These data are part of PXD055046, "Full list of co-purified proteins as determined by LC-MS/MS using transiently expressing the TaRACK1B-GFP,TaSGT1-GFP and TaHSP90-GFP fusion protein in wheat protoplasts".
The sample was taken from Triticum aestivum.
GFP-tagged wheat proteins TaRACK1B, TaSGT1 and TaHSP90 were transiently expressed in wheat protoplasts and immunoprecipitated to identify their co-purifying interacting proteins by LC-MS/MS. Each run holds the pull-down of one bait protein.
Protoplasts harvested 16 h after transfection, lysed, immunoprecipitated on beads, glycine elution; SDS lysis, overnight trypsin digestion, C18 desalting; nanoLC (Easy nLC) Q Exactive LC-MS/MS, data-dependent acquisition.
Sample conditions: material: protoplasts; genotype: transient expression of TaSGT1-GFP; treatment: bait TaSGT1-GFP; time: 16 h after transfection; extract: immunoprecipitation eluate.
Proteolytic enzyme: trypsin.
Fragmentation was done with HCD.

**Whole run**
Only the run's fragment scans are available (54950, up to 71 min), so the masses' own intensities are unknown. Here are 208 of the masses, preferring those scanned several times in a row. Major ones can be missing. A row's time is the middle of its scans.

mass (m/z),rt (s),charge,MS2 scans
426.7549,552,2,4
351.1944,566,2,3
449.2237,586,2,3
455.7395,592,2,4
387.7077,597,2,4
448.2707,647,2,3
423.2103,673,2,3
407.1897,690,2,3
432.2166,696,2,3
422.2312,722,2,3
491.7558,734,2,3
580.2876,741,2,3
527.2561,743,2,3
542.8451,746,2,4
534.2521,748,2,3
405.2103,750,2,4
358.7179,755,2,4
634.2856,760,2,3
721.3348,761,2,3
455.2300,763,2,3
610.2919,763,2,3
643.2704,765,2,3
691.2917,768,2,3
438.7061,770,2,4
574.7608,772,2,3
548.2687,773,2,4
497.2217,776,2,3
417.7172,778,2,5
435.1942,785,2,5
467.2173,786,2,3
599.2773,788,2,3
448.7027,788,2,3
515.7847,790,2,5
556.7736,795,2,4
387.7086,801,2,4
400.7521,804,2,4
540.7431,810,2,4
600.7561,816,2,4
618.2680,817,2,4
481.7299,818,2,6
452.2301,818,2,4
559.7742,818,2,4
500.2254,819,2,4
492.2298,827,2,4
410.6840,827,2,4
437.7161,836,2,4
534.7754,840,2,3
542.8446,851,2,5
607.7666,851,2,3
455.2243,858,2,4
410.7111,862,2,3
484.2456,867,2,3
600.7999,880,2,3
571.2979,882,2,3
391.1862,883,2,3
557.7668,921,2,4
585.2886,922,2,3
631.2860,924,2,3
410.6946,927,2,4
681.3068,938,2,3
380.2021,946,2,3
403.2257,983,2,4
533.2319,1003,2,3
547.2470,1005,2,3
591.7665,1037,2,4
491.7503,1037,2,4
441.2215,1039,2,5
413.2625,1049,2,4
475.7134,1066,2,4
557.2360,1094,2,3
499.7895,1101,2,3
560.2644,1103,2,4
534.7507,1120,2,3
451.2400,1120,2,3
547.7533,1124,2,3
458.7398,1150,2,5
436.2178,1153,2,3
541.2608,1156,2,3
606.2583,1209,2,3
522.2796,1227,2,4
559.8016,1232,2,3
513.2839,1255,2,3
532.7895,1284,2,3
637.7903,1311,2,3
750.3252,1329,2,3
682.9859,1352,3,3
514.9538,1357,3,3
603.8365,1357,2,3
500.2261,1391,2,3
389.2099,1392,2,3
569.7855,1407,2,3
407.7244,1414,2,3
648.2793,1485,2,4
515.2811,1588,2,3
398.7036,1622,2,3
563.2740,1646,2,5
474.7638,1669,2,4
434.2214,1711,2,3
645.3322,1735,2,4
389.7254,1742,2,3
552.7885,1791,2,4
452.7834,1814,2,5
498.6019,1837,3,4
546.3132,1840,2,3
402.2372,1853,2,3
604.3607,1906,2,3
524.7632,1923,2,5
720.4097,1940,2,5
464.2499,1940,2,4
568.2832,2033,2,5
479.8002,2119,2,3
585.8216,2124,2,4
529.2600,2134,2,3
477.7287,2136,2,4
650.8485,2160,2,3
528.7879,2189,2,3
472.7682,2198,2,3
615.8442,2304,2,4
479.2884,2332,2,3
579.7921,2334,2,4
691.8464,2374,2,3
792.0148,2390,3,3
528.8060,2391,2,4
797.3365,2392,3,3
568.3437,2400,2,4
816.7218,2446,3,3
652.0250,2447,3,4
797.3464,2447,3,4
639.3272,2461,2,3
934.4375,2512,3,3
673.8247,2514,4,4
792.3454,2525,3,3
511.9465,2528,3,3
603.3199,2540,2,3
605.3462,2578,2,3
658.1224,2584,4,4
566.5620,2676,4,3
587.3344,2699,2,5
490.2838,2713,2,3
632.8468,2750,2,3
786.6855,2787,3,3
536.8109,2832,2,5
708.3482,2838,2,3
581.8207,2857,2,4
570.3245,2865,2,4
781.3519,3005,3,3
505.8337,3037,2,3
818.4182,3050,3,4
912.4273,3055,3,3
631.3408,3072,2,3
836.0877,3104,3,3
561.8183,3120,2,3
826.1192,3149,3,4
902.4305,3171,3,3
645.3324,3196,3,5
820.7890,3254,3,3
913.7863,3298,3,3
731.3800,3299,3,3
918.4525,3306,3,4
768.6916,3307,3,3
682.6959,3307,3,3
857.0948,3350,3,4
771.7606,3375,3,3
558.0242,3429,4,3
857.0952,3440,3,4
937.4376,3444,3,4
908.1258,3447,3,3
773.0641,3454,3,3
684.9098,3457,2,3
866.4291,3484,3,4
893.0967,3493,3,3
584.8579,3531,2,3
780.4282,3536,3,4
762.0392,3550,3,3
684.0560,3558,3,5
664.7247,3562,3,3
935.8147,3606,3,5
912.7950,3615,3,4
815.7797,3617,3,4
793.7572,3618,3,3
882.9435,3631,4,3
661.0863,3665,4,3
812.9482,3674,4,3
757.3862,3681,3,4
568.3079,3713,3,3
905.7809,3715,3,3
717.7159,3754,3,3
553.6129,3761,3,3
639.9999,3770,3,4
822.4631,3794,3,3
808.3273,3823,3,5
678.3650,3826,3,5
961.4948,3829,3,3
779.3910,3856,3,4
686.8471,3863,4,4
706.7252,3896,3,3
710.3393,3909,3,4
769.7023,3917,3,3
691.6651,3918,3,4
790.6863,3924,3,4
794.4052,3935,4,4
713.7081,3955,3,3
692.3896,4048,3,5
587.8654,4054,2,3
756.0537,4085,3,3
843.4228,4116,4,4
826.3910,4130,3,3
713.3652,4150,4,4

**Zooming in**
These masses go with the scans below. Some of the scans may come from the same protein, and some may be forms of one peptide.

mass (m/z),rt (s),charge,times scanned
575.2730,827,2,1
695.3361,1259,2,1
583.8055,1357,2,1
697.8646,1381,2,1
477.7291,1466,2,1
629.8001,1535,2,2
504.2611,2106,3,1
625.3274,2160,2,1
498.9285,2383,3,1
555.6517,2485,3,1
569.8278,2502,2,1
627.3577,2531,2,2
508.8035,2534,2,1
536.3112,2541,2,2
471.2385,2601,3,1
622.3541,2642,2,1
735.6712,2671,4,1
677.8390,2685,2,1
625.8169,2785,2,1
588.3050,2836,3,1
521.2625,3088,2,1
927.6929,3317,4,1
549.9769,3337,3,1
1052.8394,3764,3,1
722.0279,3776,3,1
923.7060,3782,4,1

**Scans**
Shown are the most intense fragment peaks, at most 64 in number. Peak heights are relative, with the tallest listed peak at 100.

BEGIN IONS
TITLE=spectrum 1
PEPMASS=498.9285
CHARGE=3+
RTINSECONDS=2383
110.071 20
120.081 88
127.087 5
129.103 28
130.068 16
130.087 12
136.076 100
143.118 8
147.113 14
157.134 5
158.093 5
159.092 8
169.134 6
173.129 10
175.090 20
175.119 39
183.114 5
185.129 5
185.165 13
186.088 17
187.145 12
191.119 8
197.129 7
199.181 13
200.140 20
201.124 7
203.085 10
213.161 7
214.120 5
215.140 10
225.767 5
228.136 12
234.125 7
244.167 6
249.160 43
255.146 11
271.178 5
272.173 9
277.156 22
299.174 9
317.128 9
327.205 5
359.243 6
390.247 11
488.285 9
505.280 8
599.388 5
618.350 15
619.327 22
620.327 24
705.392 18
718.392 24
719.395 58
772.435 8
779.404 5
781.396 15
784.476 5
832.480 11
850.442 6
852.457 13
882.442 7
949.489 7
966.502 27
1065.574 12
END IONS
Candidates, best first: {"MANLVNFSLDSKR": 0.99}
Fragment matches: 120.08 imm(F); 158.09 y1-NH3; 175.09 a2; 175.12 y1; 203.09 b2; 299.17 ANL internal; 317.13 b3; 327.21 NLV internal; 390.25 y3; 505.28 y4; 705.39 y6; 852.46 y7; 966.50 y8; 1065.57 y9

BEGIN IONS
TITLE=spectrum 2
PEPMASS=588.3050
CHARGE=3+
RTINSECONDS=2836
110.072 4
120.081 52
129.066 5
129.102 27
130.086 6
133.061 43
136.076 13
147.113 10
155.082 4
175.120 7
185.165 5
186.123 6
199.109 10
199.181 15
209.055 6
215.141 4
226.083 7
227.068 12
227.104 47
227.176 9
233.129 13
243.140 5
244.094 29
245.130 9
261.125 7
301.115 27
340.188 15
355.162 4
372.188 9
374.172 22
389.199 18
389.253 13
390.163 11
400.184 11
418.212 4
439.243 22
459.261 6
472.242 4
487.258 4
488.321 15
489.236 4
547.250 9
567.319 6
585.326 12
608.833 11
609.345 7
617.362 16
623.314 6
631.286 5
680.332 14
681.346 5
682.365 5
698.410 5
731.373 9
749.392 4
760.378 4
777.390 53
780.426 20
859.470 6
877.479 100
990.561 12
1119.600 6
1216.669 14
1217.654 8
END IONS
Candidates, best first: {"DQGVFPEIPYEVGGKK": 0.99}
Fragment matches: 120.08 imm(F); 129.10 y1-H2O; 130.09 y1-NH3; 136.08 imm(Y); 147.11 y1; 186.12 GK internal; 199.11 PE-CO internal; 226.08 b2-H2O; 227.07 b2-NH3; 227.10 PE internal; 233.13 PY-CO internal; 244.09 b2; 245.13 FP internal; 261.13 PY internal; 301.12 b3; 340.19 PEI internal; 372.19 a4; 374.17 FPE internal; 389.25 y4; 400.18 b4; 439.24 y8 2+; 487.26 FPEI internal; 488.32 y5; 489.24 PYEV internal; 547.25 b5; 608.83 y11 2+; 617.36 y6; 682.37 y12 2+; 780.43 y7; 859.47 y8-H2O; 877.48 y8; 990.56 y9; 1119.60 y10; 1216.67 y11

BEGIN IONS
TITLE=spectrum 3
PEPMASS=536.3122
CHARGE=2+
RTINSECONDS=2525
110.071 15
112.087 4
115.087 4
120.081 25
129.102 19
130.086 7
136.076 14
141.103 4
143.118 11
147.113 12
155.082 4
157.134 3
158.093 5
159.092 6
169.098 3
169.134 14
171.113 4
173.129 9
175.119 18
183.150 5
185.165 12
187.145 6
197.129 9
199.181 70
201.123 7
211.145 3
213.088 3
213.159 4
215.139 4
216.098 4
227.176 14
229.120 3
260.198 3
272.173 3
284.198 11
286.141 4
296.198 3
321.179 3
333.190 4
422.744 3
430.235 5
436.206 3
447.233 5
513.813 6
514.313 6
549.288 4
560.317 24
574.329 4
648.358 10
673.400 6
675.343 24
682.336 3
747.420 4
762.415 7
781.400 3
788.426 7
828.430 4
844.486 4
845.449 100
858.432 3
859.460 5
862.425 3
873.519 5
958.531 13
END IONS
Candidates, best first: {"IIGIDLNASR": 0.99}
Fragment matches: 112.09 imm(R-NH3); 143.12 IG-CO internal; 158.09 y1-NH3; 171.11 IG internal; 175.12 y1; 199.18 a2; 201.12 ID-CO internal; 227.18 b2; 229.12 ID internal; 284.20 b3; 286.14 GID internal; 333.19 y3; 447.23 y4; 560.32 y5; 675.34 y6; 788.43 y7; 828.43 y8-NH3; 845.45 y8; 958.53 y9

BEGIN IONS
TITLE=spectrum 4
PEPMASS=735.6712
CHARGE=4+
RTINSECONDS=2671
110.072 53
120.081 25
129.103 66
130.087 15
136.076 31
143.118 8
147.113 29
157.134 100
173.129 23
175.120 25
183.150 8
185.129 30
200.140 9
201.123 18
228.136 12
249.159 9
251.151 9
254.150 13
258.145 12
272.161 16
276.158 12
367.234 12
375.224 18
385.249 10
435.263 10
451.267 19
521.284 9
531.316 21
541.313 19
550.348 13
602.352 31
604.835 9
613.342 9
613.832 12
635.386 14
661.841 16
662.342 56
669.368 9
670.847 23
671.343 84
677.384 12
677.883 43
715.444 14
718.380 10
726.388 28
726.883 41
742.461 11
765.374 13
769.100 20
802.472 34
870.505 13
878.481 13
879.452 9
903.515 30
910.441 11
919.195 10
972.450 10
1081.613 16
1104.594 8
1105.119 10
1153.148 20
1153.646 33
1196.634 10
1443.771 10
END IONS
Candidates, best first: {"ALSLIHPPVQKPSKPSENLTSLAGVVEK": 0.99}
Fragment matches: 110.07 imm(H); 129.10 y1-H2O; 130.09 y1-NH3; 147.11 y1; 157.13 a2; 173.13 LS-CO internal; 185.13 b2; 200.14 VQ-CO internal; 201.12 LS internal; 228.14 VQ internal; 251.15 IH internal; 254.15 b3-H2O; 258.15 y2-H2O; 272.16 b3; 276.16 y2; 367.23 b4-H2O; 375.22 y3; 385.25 b4; 451.27 SLIH internal; 531.32 y5; 602.35 y6; 635.39 b6; 715.44 y7; 769.10 y22 3+; 802.47 y8; 878.48 y17 2+; 903.52 y9; 919.20 y26 3+; 1153.15 y22 2+; 1153.65 y22 2+ iso1; 1443.77 y14

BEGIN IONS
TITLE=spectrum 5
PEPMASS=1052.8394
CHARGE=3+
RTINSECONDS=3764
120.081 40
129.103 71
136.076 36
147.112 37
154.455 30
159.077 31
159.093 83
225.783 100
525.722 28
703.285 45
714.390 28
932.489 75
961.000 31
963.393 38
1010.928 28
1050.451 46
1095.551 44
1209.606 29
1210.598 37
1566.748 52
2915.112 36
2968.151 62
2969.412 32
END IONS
Candidates, best first: {"DATDGKDPYSWLQLGNWNYFAANRPEK": 0.90}
Fragment matches: 120.08 imm(F); 129.10 y1-H2O; 136.08 imm(Y); 147.11 y1; 159.08 a2; 159.09 imm(W); 525.72 b10 2+; 703.29 b7; 714.39 y6; 932.49 y8; 961.00 y16 2+; 963.39 b9; 1050.45 b10; 1095.55 y9; 1209.61 y10; 1566.75 y13

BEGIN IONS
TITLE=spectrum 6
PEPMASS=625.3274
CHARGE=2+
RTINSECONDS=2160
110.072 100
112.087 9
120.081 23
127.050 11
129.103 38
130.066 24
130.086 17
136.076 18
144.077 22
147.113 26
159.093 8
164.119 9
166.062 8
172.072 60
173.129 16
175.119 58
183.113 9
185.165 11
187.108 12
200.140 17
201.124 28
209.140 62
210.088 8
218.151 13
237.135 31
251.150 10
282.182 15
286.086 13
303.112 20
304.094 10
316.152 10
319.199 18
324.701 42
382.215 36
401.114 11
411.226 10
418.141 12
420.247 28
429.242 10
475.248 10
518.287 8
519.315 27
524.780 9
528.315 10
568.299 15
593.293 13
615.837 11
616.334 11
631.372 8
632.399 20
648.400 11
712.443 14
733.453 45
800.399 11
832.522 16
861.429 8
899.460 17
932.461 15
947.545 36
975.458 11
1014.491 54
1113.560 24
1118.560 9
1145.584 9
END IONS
Candidates, best first: {"NGMDVTIVTTAK": 0.99}
Fragment matches: 129.10 y1-H2O; 130.09 y1-NH3; 144.08 a2; 147.11 y1; 172.07 b2; 200.14 y2-H2O; 201.12 y2-NH3; 218.15 y2; 286.09 b3-NH3; 303.11 b3; 316.15 DVT internal; 319.20 y3; 401.11 b4-NH3; 418.14 b4; 420.25 y4; 519.32 y5; 632.40 y6; 733.45 y7; 832.52 y8; 947.55 y9; 1014.49 b10-H2O

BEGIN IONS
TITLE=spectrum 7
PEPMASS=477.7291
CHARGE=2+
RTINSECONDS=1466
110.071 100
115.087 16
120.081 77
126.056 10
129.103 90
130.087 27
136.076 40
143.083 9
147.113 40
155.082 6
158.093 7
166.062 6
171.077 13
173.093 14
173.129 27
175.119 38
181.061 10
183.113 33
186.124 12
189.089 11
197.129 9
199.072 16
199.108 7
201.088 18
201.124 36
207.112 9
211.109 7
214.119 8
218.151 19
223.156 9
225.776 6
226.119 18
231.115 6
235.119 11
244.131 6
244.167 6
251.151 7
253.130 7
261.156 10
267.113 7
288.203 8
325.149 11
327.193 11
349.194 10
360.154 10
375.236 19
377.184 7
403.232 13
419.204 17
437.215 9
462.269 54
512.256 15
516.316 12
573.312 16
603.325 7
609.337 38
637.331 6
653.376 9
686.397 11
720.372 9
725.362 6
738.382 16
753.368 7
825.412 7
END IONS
Candidates, best first: {"ESEFSSLR": 0.99}
Fragment matches: 120.08 imm(F); 158.09 y1-NH3; 175.12 y1; 189.09 a2; 199.07 b2-H2O; 288.20 y2; 375.24 y3; 462.27 y4; 609.34 y5; 720.37 y6-H2O; 738.38 y6; 825.41 y7

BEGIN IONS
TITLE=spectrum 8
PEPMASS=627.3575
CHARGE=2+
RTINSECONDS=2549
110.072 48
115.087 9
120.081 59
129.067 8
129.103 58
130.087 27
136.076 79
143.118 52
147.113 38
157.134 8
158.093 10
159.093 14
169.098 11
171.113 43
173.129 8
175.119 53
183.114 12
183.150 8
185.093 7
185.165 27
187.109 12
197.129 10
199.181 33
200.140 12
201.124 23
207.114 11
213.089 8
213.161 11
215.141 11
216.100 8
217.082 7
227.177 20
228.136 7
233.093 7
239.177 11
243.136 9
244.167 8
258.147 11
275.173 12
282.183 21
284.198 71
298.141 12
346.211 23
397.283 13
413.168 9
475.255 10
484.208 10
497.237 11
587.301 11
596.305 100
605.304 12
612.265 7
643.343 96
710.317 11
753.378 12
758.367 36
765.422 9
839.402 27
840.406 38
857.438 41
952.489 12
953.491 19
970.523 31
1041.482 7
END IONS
Candidates, best first: {"GIILVDPAEAQK": 0.99}
Fragment matches: 129.10 y1-H2O; 130.09 y1-NH3; 143.12 a2; 147.11 y1; 171.11 b2; 258.15 y2-NH3; 275.17 y2; 284.20 b3; 298.14 PAE internal; 346.21 y3; 397.28 b4; 413.17 DPAE internal; 475.26 y4; 497.24 PAEAQ internal; 643.34 y6; 758.37 y7; 840.41 y8-NH3; 857.44 y8; 953.49 y9-NH3; 970.52 y9

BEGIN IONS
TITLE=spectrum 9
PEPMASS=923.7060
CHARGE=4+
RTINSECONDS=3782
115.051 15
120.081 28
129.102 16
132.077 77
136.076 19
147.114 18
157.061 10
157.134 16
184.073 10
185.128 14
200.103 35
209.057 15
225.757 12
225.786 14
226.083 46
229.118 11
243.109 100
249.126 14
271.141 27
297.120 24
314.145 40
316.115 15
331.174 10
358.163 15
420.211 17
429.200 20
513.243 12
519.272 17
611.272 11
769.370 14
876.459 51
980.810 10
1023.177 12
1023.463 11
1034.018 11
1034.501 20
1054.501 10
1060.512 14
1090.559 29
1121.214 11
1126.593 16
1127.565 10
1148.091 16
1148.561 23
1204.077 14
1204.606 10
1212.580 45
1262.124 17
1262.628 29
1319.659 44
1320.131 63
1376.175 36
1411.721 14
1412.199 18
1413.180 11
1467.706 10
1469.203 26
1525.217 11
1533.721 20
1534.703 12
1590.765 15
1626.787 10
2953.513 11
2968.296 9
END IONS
Candidates, best first: {"NQAQALEDALDVEDLEADKRPEDLMLSYVSGEK": 0.90}
Fragment matches: 129.10 y1-H2O; 136.08 imm(Y); 147.11 y1; 157.13 AL-CO internal; 185.13 AL internal; 200.10 QA internal; 226.08 b2-NH3; 229.12 LD internal; 243.11 b2; 271.14 AQA internal; 297.12 b3-NH3; 314.15 b3; 316.12 EDA internal; 358.16 LED internal; 420.21 y4; 429.20 ALED internal; 513.24 b5; 519.27 y5; 769.37 y7; 876.46 y15 2+; 1034.02 y18 2+; 1054.50 b10; 1060.51 y28 3+; 1090.56 y19 2+; 1126.59 y10; 1204.08 y21-NH3 2+; 1212.58 y21 2+; 1262.12 y22 2+; 1262.63 y22 2+ iso1; 1376.18 y24 2+; 1467.71 y13; 1469.20 y26 2+; 1525.22 y27-NH3 2+; 1533.72 y27 2+

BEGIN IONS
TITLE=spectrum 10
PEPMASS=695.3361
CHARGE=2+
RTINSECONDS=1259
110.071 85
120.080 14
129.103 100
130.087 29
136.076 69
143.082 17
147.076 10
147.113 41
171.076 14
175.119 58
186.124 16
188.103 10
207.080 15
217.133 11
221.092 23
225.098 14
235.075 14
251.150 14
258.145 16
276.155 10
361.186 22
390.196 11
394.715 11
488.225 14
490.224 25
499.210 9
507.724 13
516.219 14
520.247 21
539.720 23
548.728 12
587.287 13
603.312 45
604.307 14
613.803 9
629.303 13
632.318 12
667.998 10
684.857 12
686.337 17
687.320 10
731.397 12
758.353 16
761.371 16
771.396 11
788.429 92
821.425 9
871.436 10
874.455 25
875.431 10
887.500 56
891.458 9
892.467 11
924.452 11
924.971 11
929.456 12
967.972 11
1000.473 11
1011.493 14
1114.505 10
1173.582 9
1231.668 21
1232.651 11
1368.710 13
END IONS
Candidates, best first: {"YGASHLELENEK": 0.99}
Fragment matches: 110.07 imm(H); 129.10 y1-H2O; 130.09 y1-NH3; 136.08 imm(Y); 147.11 y1; 221.09 b2; 258.15 y2-H2O; 276.16 y2; 390.20 y3; 488.23 a5; 516.22 b5; 613.80 y11 2+; 629.30 b6; 632.32 y5; 686.34 parent-H2O 2+; 758.35 b7; 761.37 y6; 871.44 b8; 874.46 y7; 1000.47 b9; 1011.49 y8; 1114.51 b10

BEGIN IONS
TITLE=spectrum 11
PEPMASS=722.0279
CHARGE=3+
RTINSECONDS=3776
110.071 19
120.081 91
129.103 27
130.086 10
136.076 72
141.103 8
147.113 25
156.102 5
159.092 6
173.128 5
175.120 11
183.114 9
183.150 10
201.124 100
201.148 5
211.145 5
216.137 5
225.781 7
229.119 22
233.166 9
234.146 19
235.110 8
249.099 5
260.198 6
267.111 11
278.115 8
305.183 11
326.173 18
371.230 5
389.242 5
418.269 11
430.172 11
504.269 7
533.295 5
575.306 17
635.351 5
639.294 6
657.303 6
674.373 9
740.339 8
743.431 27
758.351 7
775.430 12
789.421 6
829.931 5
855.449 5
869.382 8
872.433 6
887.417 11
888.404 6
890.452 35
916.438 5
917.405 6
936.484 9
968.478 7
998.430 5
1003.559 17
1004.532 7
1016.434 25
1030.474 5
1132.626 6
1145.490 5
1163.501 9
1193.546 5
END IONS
Candidates, best first: {"DLYNLM[+15.9949]EHEFLPLDLASK": 0.99}
Fragment matches: 110.07 imm(H); 120.08 imm(F); 129.10 y1-H2O; 130.09 y1-NH3; 136.08 imm(Y); 147.11 y1; 183.15 LP-CO internal; 201.12 a2; 211.15 LP internal; 216.14 y2-H2O; 229.12 b2; 234.15 y2; 249.10 EH-H2O internal; 267.11 EH internal; 278.12 YN internal; 305.18 y3; 326.17 PLD internal; 418.27 y4; 533.30 y5; 635.35 y11 2+; 743.43 y7; 829.93 y14 2+; 936.48 y16-CH4SO 2+; 968.48 y16 2+; 1132.63 y10

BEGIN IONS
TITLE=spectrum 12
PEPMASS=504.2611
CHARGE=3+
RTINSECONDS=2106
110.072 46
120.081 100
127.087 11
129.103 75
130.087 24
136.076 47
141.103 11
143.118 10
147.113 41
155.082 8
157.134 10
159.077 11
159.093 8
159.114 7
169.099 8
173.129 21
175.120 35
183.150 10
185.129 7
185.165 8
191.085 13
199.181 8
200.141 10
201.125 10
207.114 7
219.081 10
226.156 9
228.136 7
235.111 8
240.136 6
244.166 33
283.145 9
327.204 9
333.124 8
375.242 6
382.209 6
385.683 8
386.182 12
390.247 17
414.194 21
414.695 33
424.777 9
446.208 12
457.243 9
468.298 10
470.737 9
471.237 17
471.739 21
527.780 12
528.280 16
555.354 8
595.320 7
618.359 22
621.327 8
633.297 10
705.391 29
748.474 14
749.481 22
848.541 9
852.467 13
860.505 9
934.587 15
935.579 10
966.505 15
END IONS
Against scan 1, this peptide measures about 16.00 Da heavier. Recurring here: scan 1's y1, y3, y6, y7 and y8. Moved by the same mass: that scan's b2 to 219.08, b3 to 333.12.
Candidates, best first: {"M[+15.9949]ANLVNFSLDSKR": 0.99}
Fragment matches: 120.08 imm(F); 155.08 b2-CH4SO; 175.12 y1; 191.09 a2; 219.08 b2; 327.20 NLV internal; 333.12 b3; 382.21 b4-CH4SO; 390.25 y3; 446.21 b4; 595.32 b6-CH4SO; 618.36 y5; 705.39 y6; 852.47 y7; 966.51 y8

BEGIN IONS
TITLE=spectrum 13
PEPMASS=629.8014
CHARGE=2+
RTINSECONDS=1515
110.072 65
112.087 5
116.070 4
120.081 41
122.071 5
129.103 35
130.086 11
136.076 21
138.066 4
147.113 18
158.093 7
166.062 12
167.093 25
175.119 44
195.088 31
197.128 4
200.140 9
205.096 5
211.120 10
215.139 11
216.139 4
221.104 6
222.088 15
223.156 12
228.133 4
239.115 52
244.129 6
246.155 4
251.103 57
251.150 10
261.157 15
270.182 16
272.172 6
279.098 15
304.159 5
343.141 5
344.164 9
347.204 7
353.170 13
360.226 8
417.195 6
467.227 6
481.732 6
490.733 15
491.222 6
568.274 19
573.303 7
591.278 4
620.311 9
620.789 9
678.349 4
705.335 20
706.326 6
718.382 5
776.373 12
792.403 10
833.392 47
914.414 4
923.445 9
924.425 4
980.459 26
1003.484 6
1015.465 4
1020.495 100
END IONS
Candidates, best first: {"THPMNFLNER": 0.99}
Fragment matches: 110.07 imm(H); 112.09 imm(R-NH3); 120.08 imm(F); 158.09 y1-NH3; 175.12 y1; 211.12 a2; 221.10 b2-H2O; 239.12 b2; 304.16 y2; 343.14 PMN internal; 792.40 y6; 923.45 y7; 1020.50 y8
Probable co-eluting peptide: DYFGAHTYER, 2+, precursor 629.78. Ions: 279.10 b2; 467.23 y3; 568.27 y4; 705.34 y5; 776.37 y6; 833.39 y7; 980.46 y8

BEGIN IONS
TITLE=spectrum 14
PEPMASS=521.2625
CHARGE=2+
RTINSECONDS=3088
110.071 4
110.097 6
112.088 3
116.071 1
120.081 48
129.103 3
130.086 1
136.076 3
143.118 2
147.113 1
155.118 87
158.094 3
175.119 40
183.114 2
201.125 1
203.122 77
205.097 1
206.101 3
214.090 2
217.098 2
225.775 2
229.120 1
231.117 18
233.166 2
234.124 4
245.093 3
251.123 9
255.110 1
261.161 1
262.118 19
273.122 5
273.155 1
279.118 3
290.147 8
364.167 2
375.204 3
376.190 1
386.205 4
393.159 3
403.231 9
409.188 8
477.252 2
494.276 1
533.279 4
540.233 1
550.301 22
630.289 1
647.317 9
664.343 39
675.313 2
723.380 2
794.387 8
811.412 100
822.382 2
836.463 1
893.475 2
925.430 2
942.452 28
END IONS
Candidates, best first: {"VMFNFLDR": 0.99}
Fragment matches: 112.09 imm(R-NH3); 120.08 imm(F); 158.09 y1-NH3; 175.12 y1; 201.13 LD-CO internal; 203.12 a2; 229.12 LD internal; 231.12 b2; 233.17 FL-CO internal; 234.12 FN-CO internal; 251.12 MF-CO internal; 261.16 FL internal; 262.12 FN internal; 273.12 y2-NH3; 279.12 MF internal; 290.15 y2; 375.20 NFL internal; 376.19 FLD internal; 386.21 y3-NH3; 393.16 MFN internal; 403.23 y3; 409.19 FNF internal; 533.28 y4-NH3; 540.23 MFNF internal; 550.30 y4; 647.32 y5-NH3; 664.34 y5; 794.39 y6-NH3; 811.41 y6; 925.43 y7-NH3; 942.45 y7

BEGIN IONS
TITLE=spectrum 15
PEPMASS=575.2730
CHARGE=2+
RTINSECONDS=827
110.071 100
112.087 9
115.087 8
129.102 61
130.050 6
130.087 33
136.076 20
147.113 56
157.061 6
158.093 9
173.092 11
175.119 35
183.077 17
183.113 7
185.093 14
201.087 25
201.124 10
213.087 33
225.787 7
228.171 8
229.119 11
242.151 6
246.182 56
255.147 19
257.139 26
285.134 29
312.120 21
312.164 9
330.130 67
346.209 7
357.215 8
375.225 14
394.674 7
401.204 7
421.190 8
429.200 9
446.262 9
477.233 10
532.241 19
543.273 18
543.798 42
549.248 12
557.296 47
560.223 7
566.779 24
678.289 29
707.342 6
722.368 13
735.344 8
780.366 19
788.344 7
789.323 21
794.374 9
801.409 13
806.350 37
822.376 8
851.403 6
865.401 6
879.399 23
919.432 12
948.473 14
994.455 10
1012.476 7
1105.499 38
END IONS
Candidates, best first: {"HFM[+15.9949]QLSNEK": 0.99}
Fragment matches: 110.07 imm(H); 129.10 y1-H2O; 130.09 y1-NH3; 147.11 y1; 257.14 a2; 285.13 b2; 477.23 y4; 543.27 parent-CH4SO 2+; 560.22 b4; 801.41 y7-CH4SO; 865.40 y7; 948.47 y8-CH4SO; 994.46 y8-H2O; 1012.48 y8

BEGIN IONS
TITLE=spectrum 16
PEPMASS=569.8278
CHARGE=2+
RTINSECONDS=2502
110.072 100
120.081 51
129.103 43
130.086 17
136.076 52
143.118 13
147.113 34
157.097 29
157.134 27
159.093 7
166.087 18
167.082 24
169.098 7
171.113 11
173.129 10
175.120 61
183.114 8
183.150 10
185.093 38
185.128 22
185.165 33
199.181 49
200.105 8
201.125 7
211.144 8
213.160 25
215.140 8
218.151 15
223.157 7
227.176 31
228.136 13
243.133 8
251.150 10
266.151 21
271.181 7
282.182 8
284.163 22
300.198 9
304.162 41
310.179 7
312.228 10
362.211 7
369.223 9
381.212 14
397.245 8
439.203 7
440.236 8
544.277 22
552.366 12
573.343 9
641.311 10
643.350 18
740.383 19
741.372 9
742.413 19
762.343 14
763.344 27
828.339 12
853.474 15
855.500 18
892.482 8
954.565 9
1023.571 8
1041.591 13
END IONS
Candidates, best first: {"PSVLVVYYAK": 0.99}
Fragment matches: 129.10 y1-H2O; 130.09 y1-NH3; 136.08 imm(Y); 147.11 y1; 157.10 a2; 167.08 b2-H2O; 185.09 b2; 201.13 y2-NH3; 218.15 y2; 266.15 b3-H2O; 284.16 b3; 312.23 VLV internal; 381.21 y3; 397.25 b4; 544.28 y4; 643.35 y5; 742.41 y6; 855.50 y7; 954.57 y8; 1041.59 y9

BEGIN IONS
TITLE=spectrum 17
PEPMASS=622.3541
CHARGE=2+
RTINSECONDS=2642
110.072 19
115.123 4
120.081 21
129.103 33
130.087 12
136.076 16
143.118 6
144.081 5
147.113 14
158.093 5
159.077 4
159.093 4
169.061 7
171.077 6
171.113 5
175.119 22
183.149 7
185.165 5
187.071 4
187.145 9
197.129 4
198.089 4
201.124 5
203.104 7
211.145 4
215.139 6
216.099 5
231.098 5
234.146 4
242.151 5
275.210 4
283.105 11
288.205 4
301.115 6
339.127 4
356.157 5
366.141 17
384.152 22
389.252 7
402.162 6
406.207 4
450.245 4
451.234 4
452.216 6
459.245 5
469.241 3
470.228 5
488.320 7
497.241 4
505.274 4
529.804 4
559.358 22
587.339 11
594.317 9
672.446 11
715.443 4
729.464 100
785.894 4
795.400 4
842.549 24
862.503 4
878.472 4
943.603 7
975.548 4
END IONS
Candidates, best first: {"EGNTIGIAVTLR": 0.99}
Fragment matches: 143.12 IG-CO internal; 158.09 y1-NH3; 159.08 a2; 169.06 b2-H2O; 171.11 IG internal; 175.12 y1; 187.07 b2; 187.15 TI-CO internal; 197.13 TI-H2O internal; 198.09 NT-H2O internal; 201.12 VT internal; 215.14 TI internal; 216.10 NT internal; 242.15 GIA internal; 283.11 b3-H2O; 288.21 y2; 301.12 b3; 384.15 b4-H2O; 389.25 y3; 402.16 b4; 488.32 y4; 497.24 b5-H2O; 559.36 y5; 672.45 y6; 729.46 y7; 842.55 y8; 943.60 y9

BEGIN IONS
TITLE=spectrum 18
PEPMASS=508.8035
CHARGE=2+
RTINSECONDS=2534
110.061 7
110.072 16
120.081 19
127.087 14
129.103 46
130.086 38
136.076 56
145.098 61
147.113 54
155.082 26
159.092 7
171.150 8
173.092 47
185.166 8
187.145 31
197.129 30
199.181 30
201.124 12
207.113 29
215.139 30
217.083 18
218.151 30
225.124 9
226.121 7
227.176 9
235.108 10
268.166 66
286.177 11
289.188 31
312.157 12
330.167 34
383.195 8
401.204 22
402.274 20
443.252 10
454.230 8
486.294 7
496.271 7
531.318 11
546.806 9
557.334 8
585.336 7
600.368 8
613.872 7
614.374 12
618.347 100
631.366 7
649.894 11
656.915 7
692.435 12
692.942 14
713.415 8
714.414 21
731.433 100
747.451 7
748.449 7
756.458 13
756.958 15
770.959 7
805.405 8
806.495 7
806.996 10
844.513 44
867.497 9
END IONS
Candidates, best first: {"ATLLSELAAK": 0.99}
Fragment matches: 129.10 y1-H2O; 130.09 y1-NH3; 145.10 a2; 147.11 y1; 155.08 b2-H2O; 173.09 b2; 187.15 TL-CO internal; 197.13 TL-H2O internal; 199.18 LL-CO internal; 201.12 y2-NH3; 215.14 TL internal; 217.08 SE internal; 218.15 y2; 227.18 LL internal; 268.17 b3-H2O; 286.18 b3; 289.19 y3; 312.16 LSE-H2O internal; 330.17 LSE internal; 401.20 SELA internal; 402.27 y4; 443.25 LLSE internal; 486.29 b5; 531.32 y5; 618.35 y6; 713.42 y7-H2O; 731.43 y7; 844.51 y8

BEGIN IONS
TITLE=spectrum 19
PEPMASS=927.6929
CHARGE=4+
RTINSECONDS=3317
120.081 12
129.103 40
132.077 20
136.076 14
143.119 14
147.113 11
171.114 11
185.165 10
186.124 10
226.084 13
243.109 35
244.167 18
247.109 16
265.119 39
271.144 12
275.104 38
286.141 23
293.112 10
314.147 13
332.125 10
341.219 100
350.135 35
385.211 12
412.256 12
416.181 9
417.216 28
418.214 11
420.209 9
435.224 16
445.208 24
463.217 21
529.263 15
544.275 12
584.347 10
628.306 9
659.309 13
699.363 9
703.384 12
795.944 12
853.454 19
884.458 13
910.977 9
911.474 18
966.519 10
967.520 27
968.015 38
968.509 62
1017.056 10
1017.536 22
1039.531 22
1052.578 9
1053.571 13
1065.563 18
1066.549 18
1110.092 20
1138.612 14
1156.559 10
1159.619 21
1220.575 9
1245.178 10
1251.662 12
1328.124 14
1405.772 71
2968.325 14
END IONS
Relative to scan 9, this peptide measures about 15.95 Da heavier. Shared peaks include scan 9's b2, b3, y1 and y4. Shifted by that mass, divided by the ion's charge: scan 9's y21 2+ to 1220.58.
Candidates, best first: {"NQAQALEDALDVEDLEADKRPEDLM[+15.9949]LSYVSGEK": 0.60, "anything else": 0.40}
Fragment matches: 129.10 y1-H2O; 136.08 imm(Y); 147.11 y1; 226.08 b2-NH3; 243.11 b2; 314.15 b3; 420.21 y4; 628.31 y16 3+; 884.46 y15 2+; 1220.58 y21 2+
Probable co-eluting peptide: EYGLVDAVIDDGKPGLVAPTADATAPPK, 3+, precursor 927.48. Ions: 244.17 y2; 293.11 b2; 341.22 y3; 350.14 b3; 412.26 y4; 463.22 b4; 699.36 y7; 968.51 y10; 1138.61 y12; 1405.77 y15

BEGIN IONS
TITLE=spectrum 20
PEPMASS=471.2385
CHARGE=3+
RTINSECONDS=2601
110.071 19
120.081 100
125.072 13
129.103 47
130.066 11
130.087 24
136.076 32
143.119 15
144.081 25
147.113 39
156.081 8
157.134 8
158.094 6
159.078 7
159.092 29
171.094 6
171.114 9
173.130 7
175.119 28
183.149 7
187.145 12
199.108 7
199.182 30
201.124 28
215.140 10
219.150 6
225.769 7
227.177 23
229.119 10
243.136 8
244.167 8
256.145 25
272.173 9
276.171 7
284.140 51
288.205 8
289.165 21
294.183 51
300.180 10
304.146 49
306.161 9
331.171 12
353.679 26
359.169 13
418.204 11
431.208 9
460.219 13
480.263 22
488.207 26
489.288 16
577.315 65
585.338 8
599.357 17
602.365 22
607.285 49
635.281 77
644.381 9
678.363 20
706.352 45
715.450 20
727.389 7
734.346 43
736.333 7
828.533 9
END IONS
Candidates, best first: {"SDREFVTPWFK": 0.99}
Fragment matches: 120.08 imm(F); 129.10 y1-H2O; 130.09 y1-NH3; 147.11 y1; 159.09 imm(W); 171.11 TP-CO internal; 173.13 VT-CO internal; 199.11 TP internal; 201.12 VT internal; 256.15 PW-CO internal; 276.17 y2-H2O; 284.14 PW internal; 289.17 y4 2+; 294.18 y2; 331.17 a3; 359.17 b3; 418.20 b7 2+; 431.21 PWF internal; 460.22 a4; 480.26 y3; 488.21 b4; 577.32 y4; 607.29 a5; 635.28 b5; 678.36 y5; 706.35 parent 2+; 734.35 b6

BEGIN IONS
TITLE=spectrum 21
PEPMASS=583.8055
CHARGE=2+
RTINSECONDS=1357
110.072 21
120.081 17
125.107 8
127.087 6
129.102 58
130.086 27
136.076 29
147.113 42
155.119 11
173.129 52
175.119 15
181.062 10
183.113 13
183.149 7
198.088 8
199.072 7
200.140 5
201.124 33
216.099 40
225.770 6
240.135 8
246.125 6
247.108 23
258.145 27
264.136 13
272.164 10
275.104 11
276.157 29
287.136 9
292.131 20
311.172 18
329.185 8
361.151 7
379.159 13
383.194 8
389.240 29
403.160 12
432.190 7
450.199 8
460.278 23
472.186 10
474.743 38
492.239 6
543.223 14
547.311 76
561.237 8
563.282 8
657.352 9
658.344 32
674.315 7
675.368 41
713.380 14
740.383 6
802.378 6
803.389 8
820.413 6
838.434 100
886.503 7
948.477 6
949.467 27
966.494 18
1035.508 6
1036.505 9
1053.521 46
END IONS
Candidates, best first: {"LSQYQSALEK": 0.99}
Fragment matches: 129.10 y1-H2O; 130.09 y1-NH3; 136.08 imm(Y); 147.11 y1; 173.13 a2; 183.11 b2-H2O; 198.09 SQ-H2O internal; 201.12 b2; 216.10 SQ internal; 258.15 y2-H2O; 264.14 QY-CO internal; 276.16 y2; 287.14 QSA internal; 292.13 QY internal; 311.17 b3-H2O; 329.19 b3; 361.15 SQY-H2O internal; 379.16 SQY internal; 389.24 y3; 450.20 YQSA internal; 460.28 y4; 474.74 y8-H2O 2+; 547.31 y5; 657.35 y6-H2O; 658.34 y6-NH3; 675.37 y6; 820.41 y7-H2O; 838.43 y7; 948.48 y8-H2O; 949.47 y8-NH3; 966.49 y8; 1035.51 y9-H2O; 1036.51 y9-NH3; 1053.52 y9

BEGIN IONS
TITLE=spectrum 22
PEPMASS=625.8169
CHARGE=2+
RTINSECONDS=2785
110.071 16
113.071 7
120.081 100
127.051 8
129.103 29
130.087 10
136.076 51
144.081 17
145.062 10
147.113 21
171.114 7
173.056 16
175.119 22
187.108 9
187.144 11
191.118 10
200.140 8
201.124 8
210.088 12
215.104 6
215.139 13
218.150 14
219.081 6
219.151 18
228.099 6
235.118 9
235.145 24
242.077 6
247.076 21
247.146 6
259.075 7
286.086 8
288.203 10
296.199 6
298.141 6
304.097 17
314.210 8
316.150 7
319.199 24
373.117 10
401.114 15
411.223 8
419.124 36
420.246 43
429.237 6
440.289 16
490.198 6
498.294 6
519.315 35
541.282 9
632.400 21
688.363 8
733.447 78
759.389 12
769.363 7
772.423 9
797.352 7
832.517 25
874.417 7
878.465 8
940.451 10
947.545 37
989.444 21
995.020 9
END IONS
Relative to scan 6, this peptide measures about 0.98 Da heavier. Shared peaks include that scan's y2, y3, y4, y5, y6, y7, y8 and y9. Shifted by that mass: scan 6's b2 to 173.06, b3 to 304.10, b4 to 419.12.
Candidates, best first: {"N[+0.9840]GMDVTIVTTAK": 0.98}
Fragment matches: 129.10 y1-H2O; 130.09 y1-NH3; 145.06 a2; 147.11 y1; 173.06 b2; 187.11 DV-CO internal; 187.14 TI-CO internal; 200.14 y2-H2O; 201.12 y2-NH3; 215.10 DV internal; 215.14 TI internal; 218.15 y2; 219.08 MD-CO internal; 247.08 MD internal; 286.09 b3-H2O; 296.20 VTI-H2O internal; 298.14 DVT-H2O internal; 304.10 b3; 314.21 VTI internal; 316.15 DVT internal; 319.20 y3; 401.11 b4-H2O; 419.12 b4; 420.25 y4; 429.24 DVTI internal; 519.32 y5; 632.40 y6; 733.45 y7; 832.52 y8; 947.55 y9

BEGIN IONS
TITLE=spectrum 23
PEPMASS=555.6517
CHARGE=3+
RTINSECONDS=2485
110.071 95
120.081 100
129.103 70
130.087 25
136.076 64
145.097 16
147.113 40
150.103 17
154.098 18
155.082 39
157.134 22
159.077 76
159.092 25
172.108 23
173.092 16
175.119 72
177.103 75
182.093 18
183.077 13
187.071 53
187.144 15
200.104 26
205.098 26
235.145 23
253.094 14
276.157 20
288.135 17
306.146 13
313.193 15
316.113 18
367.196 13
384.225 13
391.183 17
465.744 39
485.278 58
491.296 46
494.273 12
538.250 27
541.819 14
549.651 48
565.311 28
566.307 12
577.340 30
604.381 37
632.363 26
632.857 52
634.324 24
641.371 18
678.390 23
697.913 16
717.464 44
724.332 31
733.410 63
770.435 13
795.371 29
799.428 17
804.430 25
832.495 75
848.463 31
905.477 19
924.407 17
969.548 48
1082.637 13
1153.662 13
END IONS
Candidates, best first: {"QAALQALHDLITSKR": 0.99}
Fragment matches: 110.07 imm(H); 172.11 a2; 175.12 y1; 182.09 b2-H2O; 183.08 b2-NH3; 200.10 b2; 253.09 HD internal; 367.20 b4-NH3; 384.23 b4; 465.74 b9-H2O 2+; 485.28 y8 2+; 491.30 y4; 494.27 b5-H2O; 541.82 y9 2+; 549.65 parent-H2O 3+; 565.31 b6-H2O; 577.34 y10 2+; 604.38 y5; 632.36 y11-H2O 2+; 632.86 y11-NH3 2+; 641.37 y11 2+; 678.39 b7-H2O; 697.91 y12 2+; 717.46 y6; 832.50 y7; 969.55 y8; 1082.64 y9; 1153.66 y10

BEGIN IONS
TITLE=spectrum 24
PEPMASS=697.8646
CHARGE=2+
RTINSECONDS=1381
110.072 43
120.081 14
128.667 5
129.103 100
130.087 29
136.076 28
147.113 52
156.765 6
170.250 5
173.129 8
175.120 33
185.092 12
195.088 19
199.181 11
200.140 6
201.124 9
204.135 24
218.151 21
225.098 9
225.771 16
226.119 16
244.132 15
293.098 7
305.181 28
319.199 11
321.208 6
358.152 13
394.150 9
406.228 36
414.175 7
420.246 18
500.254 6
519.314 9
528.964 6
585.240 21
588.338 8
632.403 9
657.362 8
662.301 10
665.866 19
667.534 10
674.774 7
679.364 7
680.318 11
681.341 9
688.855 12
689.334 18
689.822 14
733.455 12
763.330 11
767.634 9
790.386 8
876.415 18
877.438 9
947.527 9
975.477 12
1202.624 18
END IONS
Compared with scan 22, this peptide measures about 144.10 Da heavier. The peaks in common include scan 22's y1, y2, y3, y4, y5, y6, y7 and y9.
Candidates, best first: {"KN[+0.9840]GM[+15.9949]DVTIVTTAK": 0.98}
Fragment matches: 129.10 y1-H2O; 130.09 y1-NH3; 147.11 y1; 200.14 y2-H2O; 201.12 y2-NH3; 218.15 y2; 226.12 b2-H2O; 244.13 b2; 319.20 y3; 420.25 y4; 519.31 y5; 632.40 y6; 665.87 parent-CH4SO 2+; 688.86 parent-H2O 2+; 733.46 y7; 763.33 b7; 876.42 b8; 947.53 y9; 975.48 b9; 1202.62 y12-CH4SO

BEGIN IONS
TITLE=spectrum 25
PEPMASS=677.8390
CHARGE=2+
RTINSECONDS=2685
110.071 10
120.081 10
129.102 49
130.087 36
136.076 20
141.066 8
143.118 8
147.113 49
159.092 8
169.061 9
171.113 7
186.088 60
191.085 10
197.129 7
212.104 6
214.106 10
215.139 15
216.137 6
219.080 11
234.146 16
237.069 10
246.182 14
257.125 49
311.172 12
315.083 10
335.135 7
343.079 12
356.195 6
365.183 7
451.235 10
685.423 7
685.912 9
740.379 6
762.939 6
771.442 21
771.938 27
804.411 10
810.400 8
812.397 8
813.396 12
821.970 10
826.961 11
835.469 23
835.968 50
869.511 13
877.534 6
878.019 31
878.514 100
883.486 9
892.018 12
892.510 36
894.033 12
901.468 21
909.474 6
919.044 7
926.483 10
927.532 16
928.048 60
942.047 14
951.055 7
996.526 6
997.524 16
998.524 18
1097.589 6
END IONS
Against scan 12, this peptide measures about 156.10 Da lighter. The peaks in common include scan 12's b2. Moved by the same mass: scan 12's y3 to 234.15 (y2 here), y8 to 810.40 (y7 here).
Candidates, best first: {"M[+15.9949]ANLVNFSLDSK": 0.90}
Fragment matches: 120.08 imm(F); 129.10 y1-H2O; 130.09 y1-NH3; 147.11 y1; 191.09 a2; 216.14 y2-H2O; 219.08 b2; 234.15 y2; 810.40 y7; 909.47 y8

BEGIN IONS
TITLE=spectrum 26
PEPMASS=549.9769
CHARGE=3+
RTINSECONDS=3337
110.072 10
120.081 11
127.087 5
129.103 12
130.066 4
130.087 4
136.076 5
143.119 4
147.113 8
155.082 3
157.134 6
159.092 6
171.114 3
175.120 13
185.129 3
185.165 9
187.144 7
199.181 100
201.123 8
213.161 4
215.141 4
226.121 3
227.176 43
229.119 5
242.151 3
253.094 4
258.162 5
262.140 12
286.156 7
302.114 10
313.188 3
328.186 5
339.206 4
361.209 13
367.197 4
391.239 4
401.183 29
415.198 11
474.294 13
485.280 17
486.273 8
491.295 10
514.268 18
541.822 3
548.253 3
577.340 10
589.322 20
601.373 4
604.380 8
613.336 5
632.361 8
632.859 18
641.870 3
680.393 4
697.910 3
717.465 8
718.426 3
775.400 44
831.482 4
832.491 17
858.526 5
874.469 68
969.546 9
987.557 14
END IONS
Relative to scan 23, the neutral mass is about 17.02 Da lighter. Shared peaks include scan 23's y5, y6, y7, y8, y8 2+, y9 2+, y10 2+ and y12 2+. Moved by the same mass: scan 23's b4 to 367.20.
Candidates, best first: {"[-17.0265]-QAALQALHDLITSKR": 0.99}
Fragment matches: 110.07 imm(H); 155.08 a2; 175.12 y1; 226.12 a3; 313.19 ALQ internal; 339.21 a4; 367.20 b4; 485.28 y8 2+; 491.30 y4; 514.27 b10-NH3 2+; 541.82 y9 2+; 577.34 y10 2+; 604.38 y5; 632.36 y11-H2O 2+; 632.86 y11-NH3 2+; 697.91 y12 2+; 717.47 y6; 832.49 y7; 969.55 y8

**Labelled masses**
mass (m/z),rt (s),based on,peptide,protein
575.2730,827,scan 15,HFM[+15.9949]QLSNEK,Eukaryotic translation initiation factor 3 subunit A (D8L9U6)
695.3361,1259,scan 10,YGASHLELENEK,Eukaryotic translation initiation factor 3 subunit A (D8L9U6)
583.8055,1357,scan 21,LSQYQSALEK,Eukaryotic translation initiation factor 3 subunit A (D8L9U6)
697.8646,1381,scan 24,KN[+0.9840]GM[+15.9949]DVTIVTTAK,Large ribosomal subunit protein uL5c (A0A9R1GQM5)
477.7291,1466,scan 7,ESEFSSLR,Eukaryotic translation initiation factor 3 subunit A (D8L9U6)
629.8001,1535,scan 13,THPMNFLNER,alcohol dehydrogenase (A0A9R1N167)
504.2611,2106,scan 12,M[+15.9949]ANLVNFSLDSKR,Eukaryotic translation initiation factor 3 subunit A (D8L9U6)
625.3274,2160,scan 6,NGMDVTIVTTAK,Large ribosomal subunit protein uL5c (A0A9R1GQM5)
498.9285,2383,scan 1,MANLVNFSLDSKR,Eukaryotic translation initiation factor 3 subunit A (D8L9U6)
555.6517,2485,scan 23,QAALQALHDLITSKR,Eukaryotic translation initiation factor 3 subunit A (D8L9U6)
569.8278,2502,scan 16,PSVLVVYYAK,Eukaryotic translation initiation factor 3 subunit A (D8L9U6)
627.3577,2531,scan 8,GIILVDPAEAQK,Large ribosomal subunit protein uL5c (A0A9R1GQM5)
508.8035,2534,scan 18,ATLLSELAAK,Eukaryotic translation initiation factor 3 subunit A (D8L9U6)
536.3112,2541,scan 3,IIGIDLNASR,a variant or close relative of alcohol dehydrogenase (A0A9R1N167)
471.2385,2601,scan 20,SDREFVTPWFK,Eukaryotic translation initiation factor 3 subunit A (D8L9U6)
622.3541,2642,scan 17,EGNTIGIAVTLR,Large ribosomal subunit protein uL5c (A0A9R1GQM5)
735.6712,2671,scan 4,ALSLIHPPVQKPSKPSENLTSLAGVVEK,Eukaryotic translation initiation factor 3 subunit A (D8L9U6)
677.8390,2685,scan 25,M[+15.9949]ANLVNFSLDSK,Eukaryotic translation initiation factor 3 subunit A (D8L9U6)
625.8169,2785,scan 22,N[+0.9840]GMDVTIVTTAK,Large ribosomal subunit protein uL5c (A0A9R1GQM5)
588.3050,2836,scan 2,DQGVFPEIPYEVGGKK,Large ribosomal subunit protein uL5c (A0A9R1GQM5)
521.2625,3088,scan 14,VMFNFLDR,Large ribosomal subunit protein uL5c (A0A9R1GQM5)
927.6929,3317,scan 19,NQAQALEDALDVEDLEADKRPEDLM[+15.9949]LSYVSGEK (uncertain),"Eukaryotic translation initiation factor 3 subunit A (D8L9U6), if the peptide is right"
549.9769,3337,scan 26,[-17.0265]-QAALQALHDLITSKR,Eukaryotic translation initiation factor 3 subunit A (D8L9U6)
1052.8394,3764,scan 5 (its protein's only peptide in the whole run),DATDGKDPYSWLQLGNWNYFAANRPEK,Uncharacterized protein (A0A9R1IM85) (rests on one peptide)
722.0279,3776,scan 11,DLYNLM[+15.9949]EHEFLPLDLASK,Eukaryotic translation initiation factor 3 subunit A (D8L9U6)
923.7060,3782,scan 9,NQAQALEDALDVEDLEADKRPEDLMLSYVSGEK,Eukaryotic translation initiation factor 3 subunit A (D8L9U6)

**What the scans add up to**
- Scans 1, 4, 7, 9, 10, 11, 12, 15, 16, 18, 20, 21, 23, 25 and 26: 13 peptides of Eukaryotic translation initiation factor 3 subunit A (LOC123068249, D8L9U6). These scans cover residues 24-38, 91-99, 105-137, 142-152, 270-279, 337-348, 354-366, 375-384, 396-413, 439-448, 532-559 and 760-767 of its 1012 residues. Scan 19 may belong here too.
- Scans 2, 6, 8, 14, 17, 22 and 24: 6 peptides of Large ribosomal subunit protein uL5c (CFC21_059389, A0A9R1GQM5). These scans cover residues 60-71, 153-164, 167-174 and 206-233 of its 276 residues.
- Scans 3 and 13: 2 peptides of alcohol dehydrogenase (CFC21_098690, A0A9R1N167) or of its close relatives.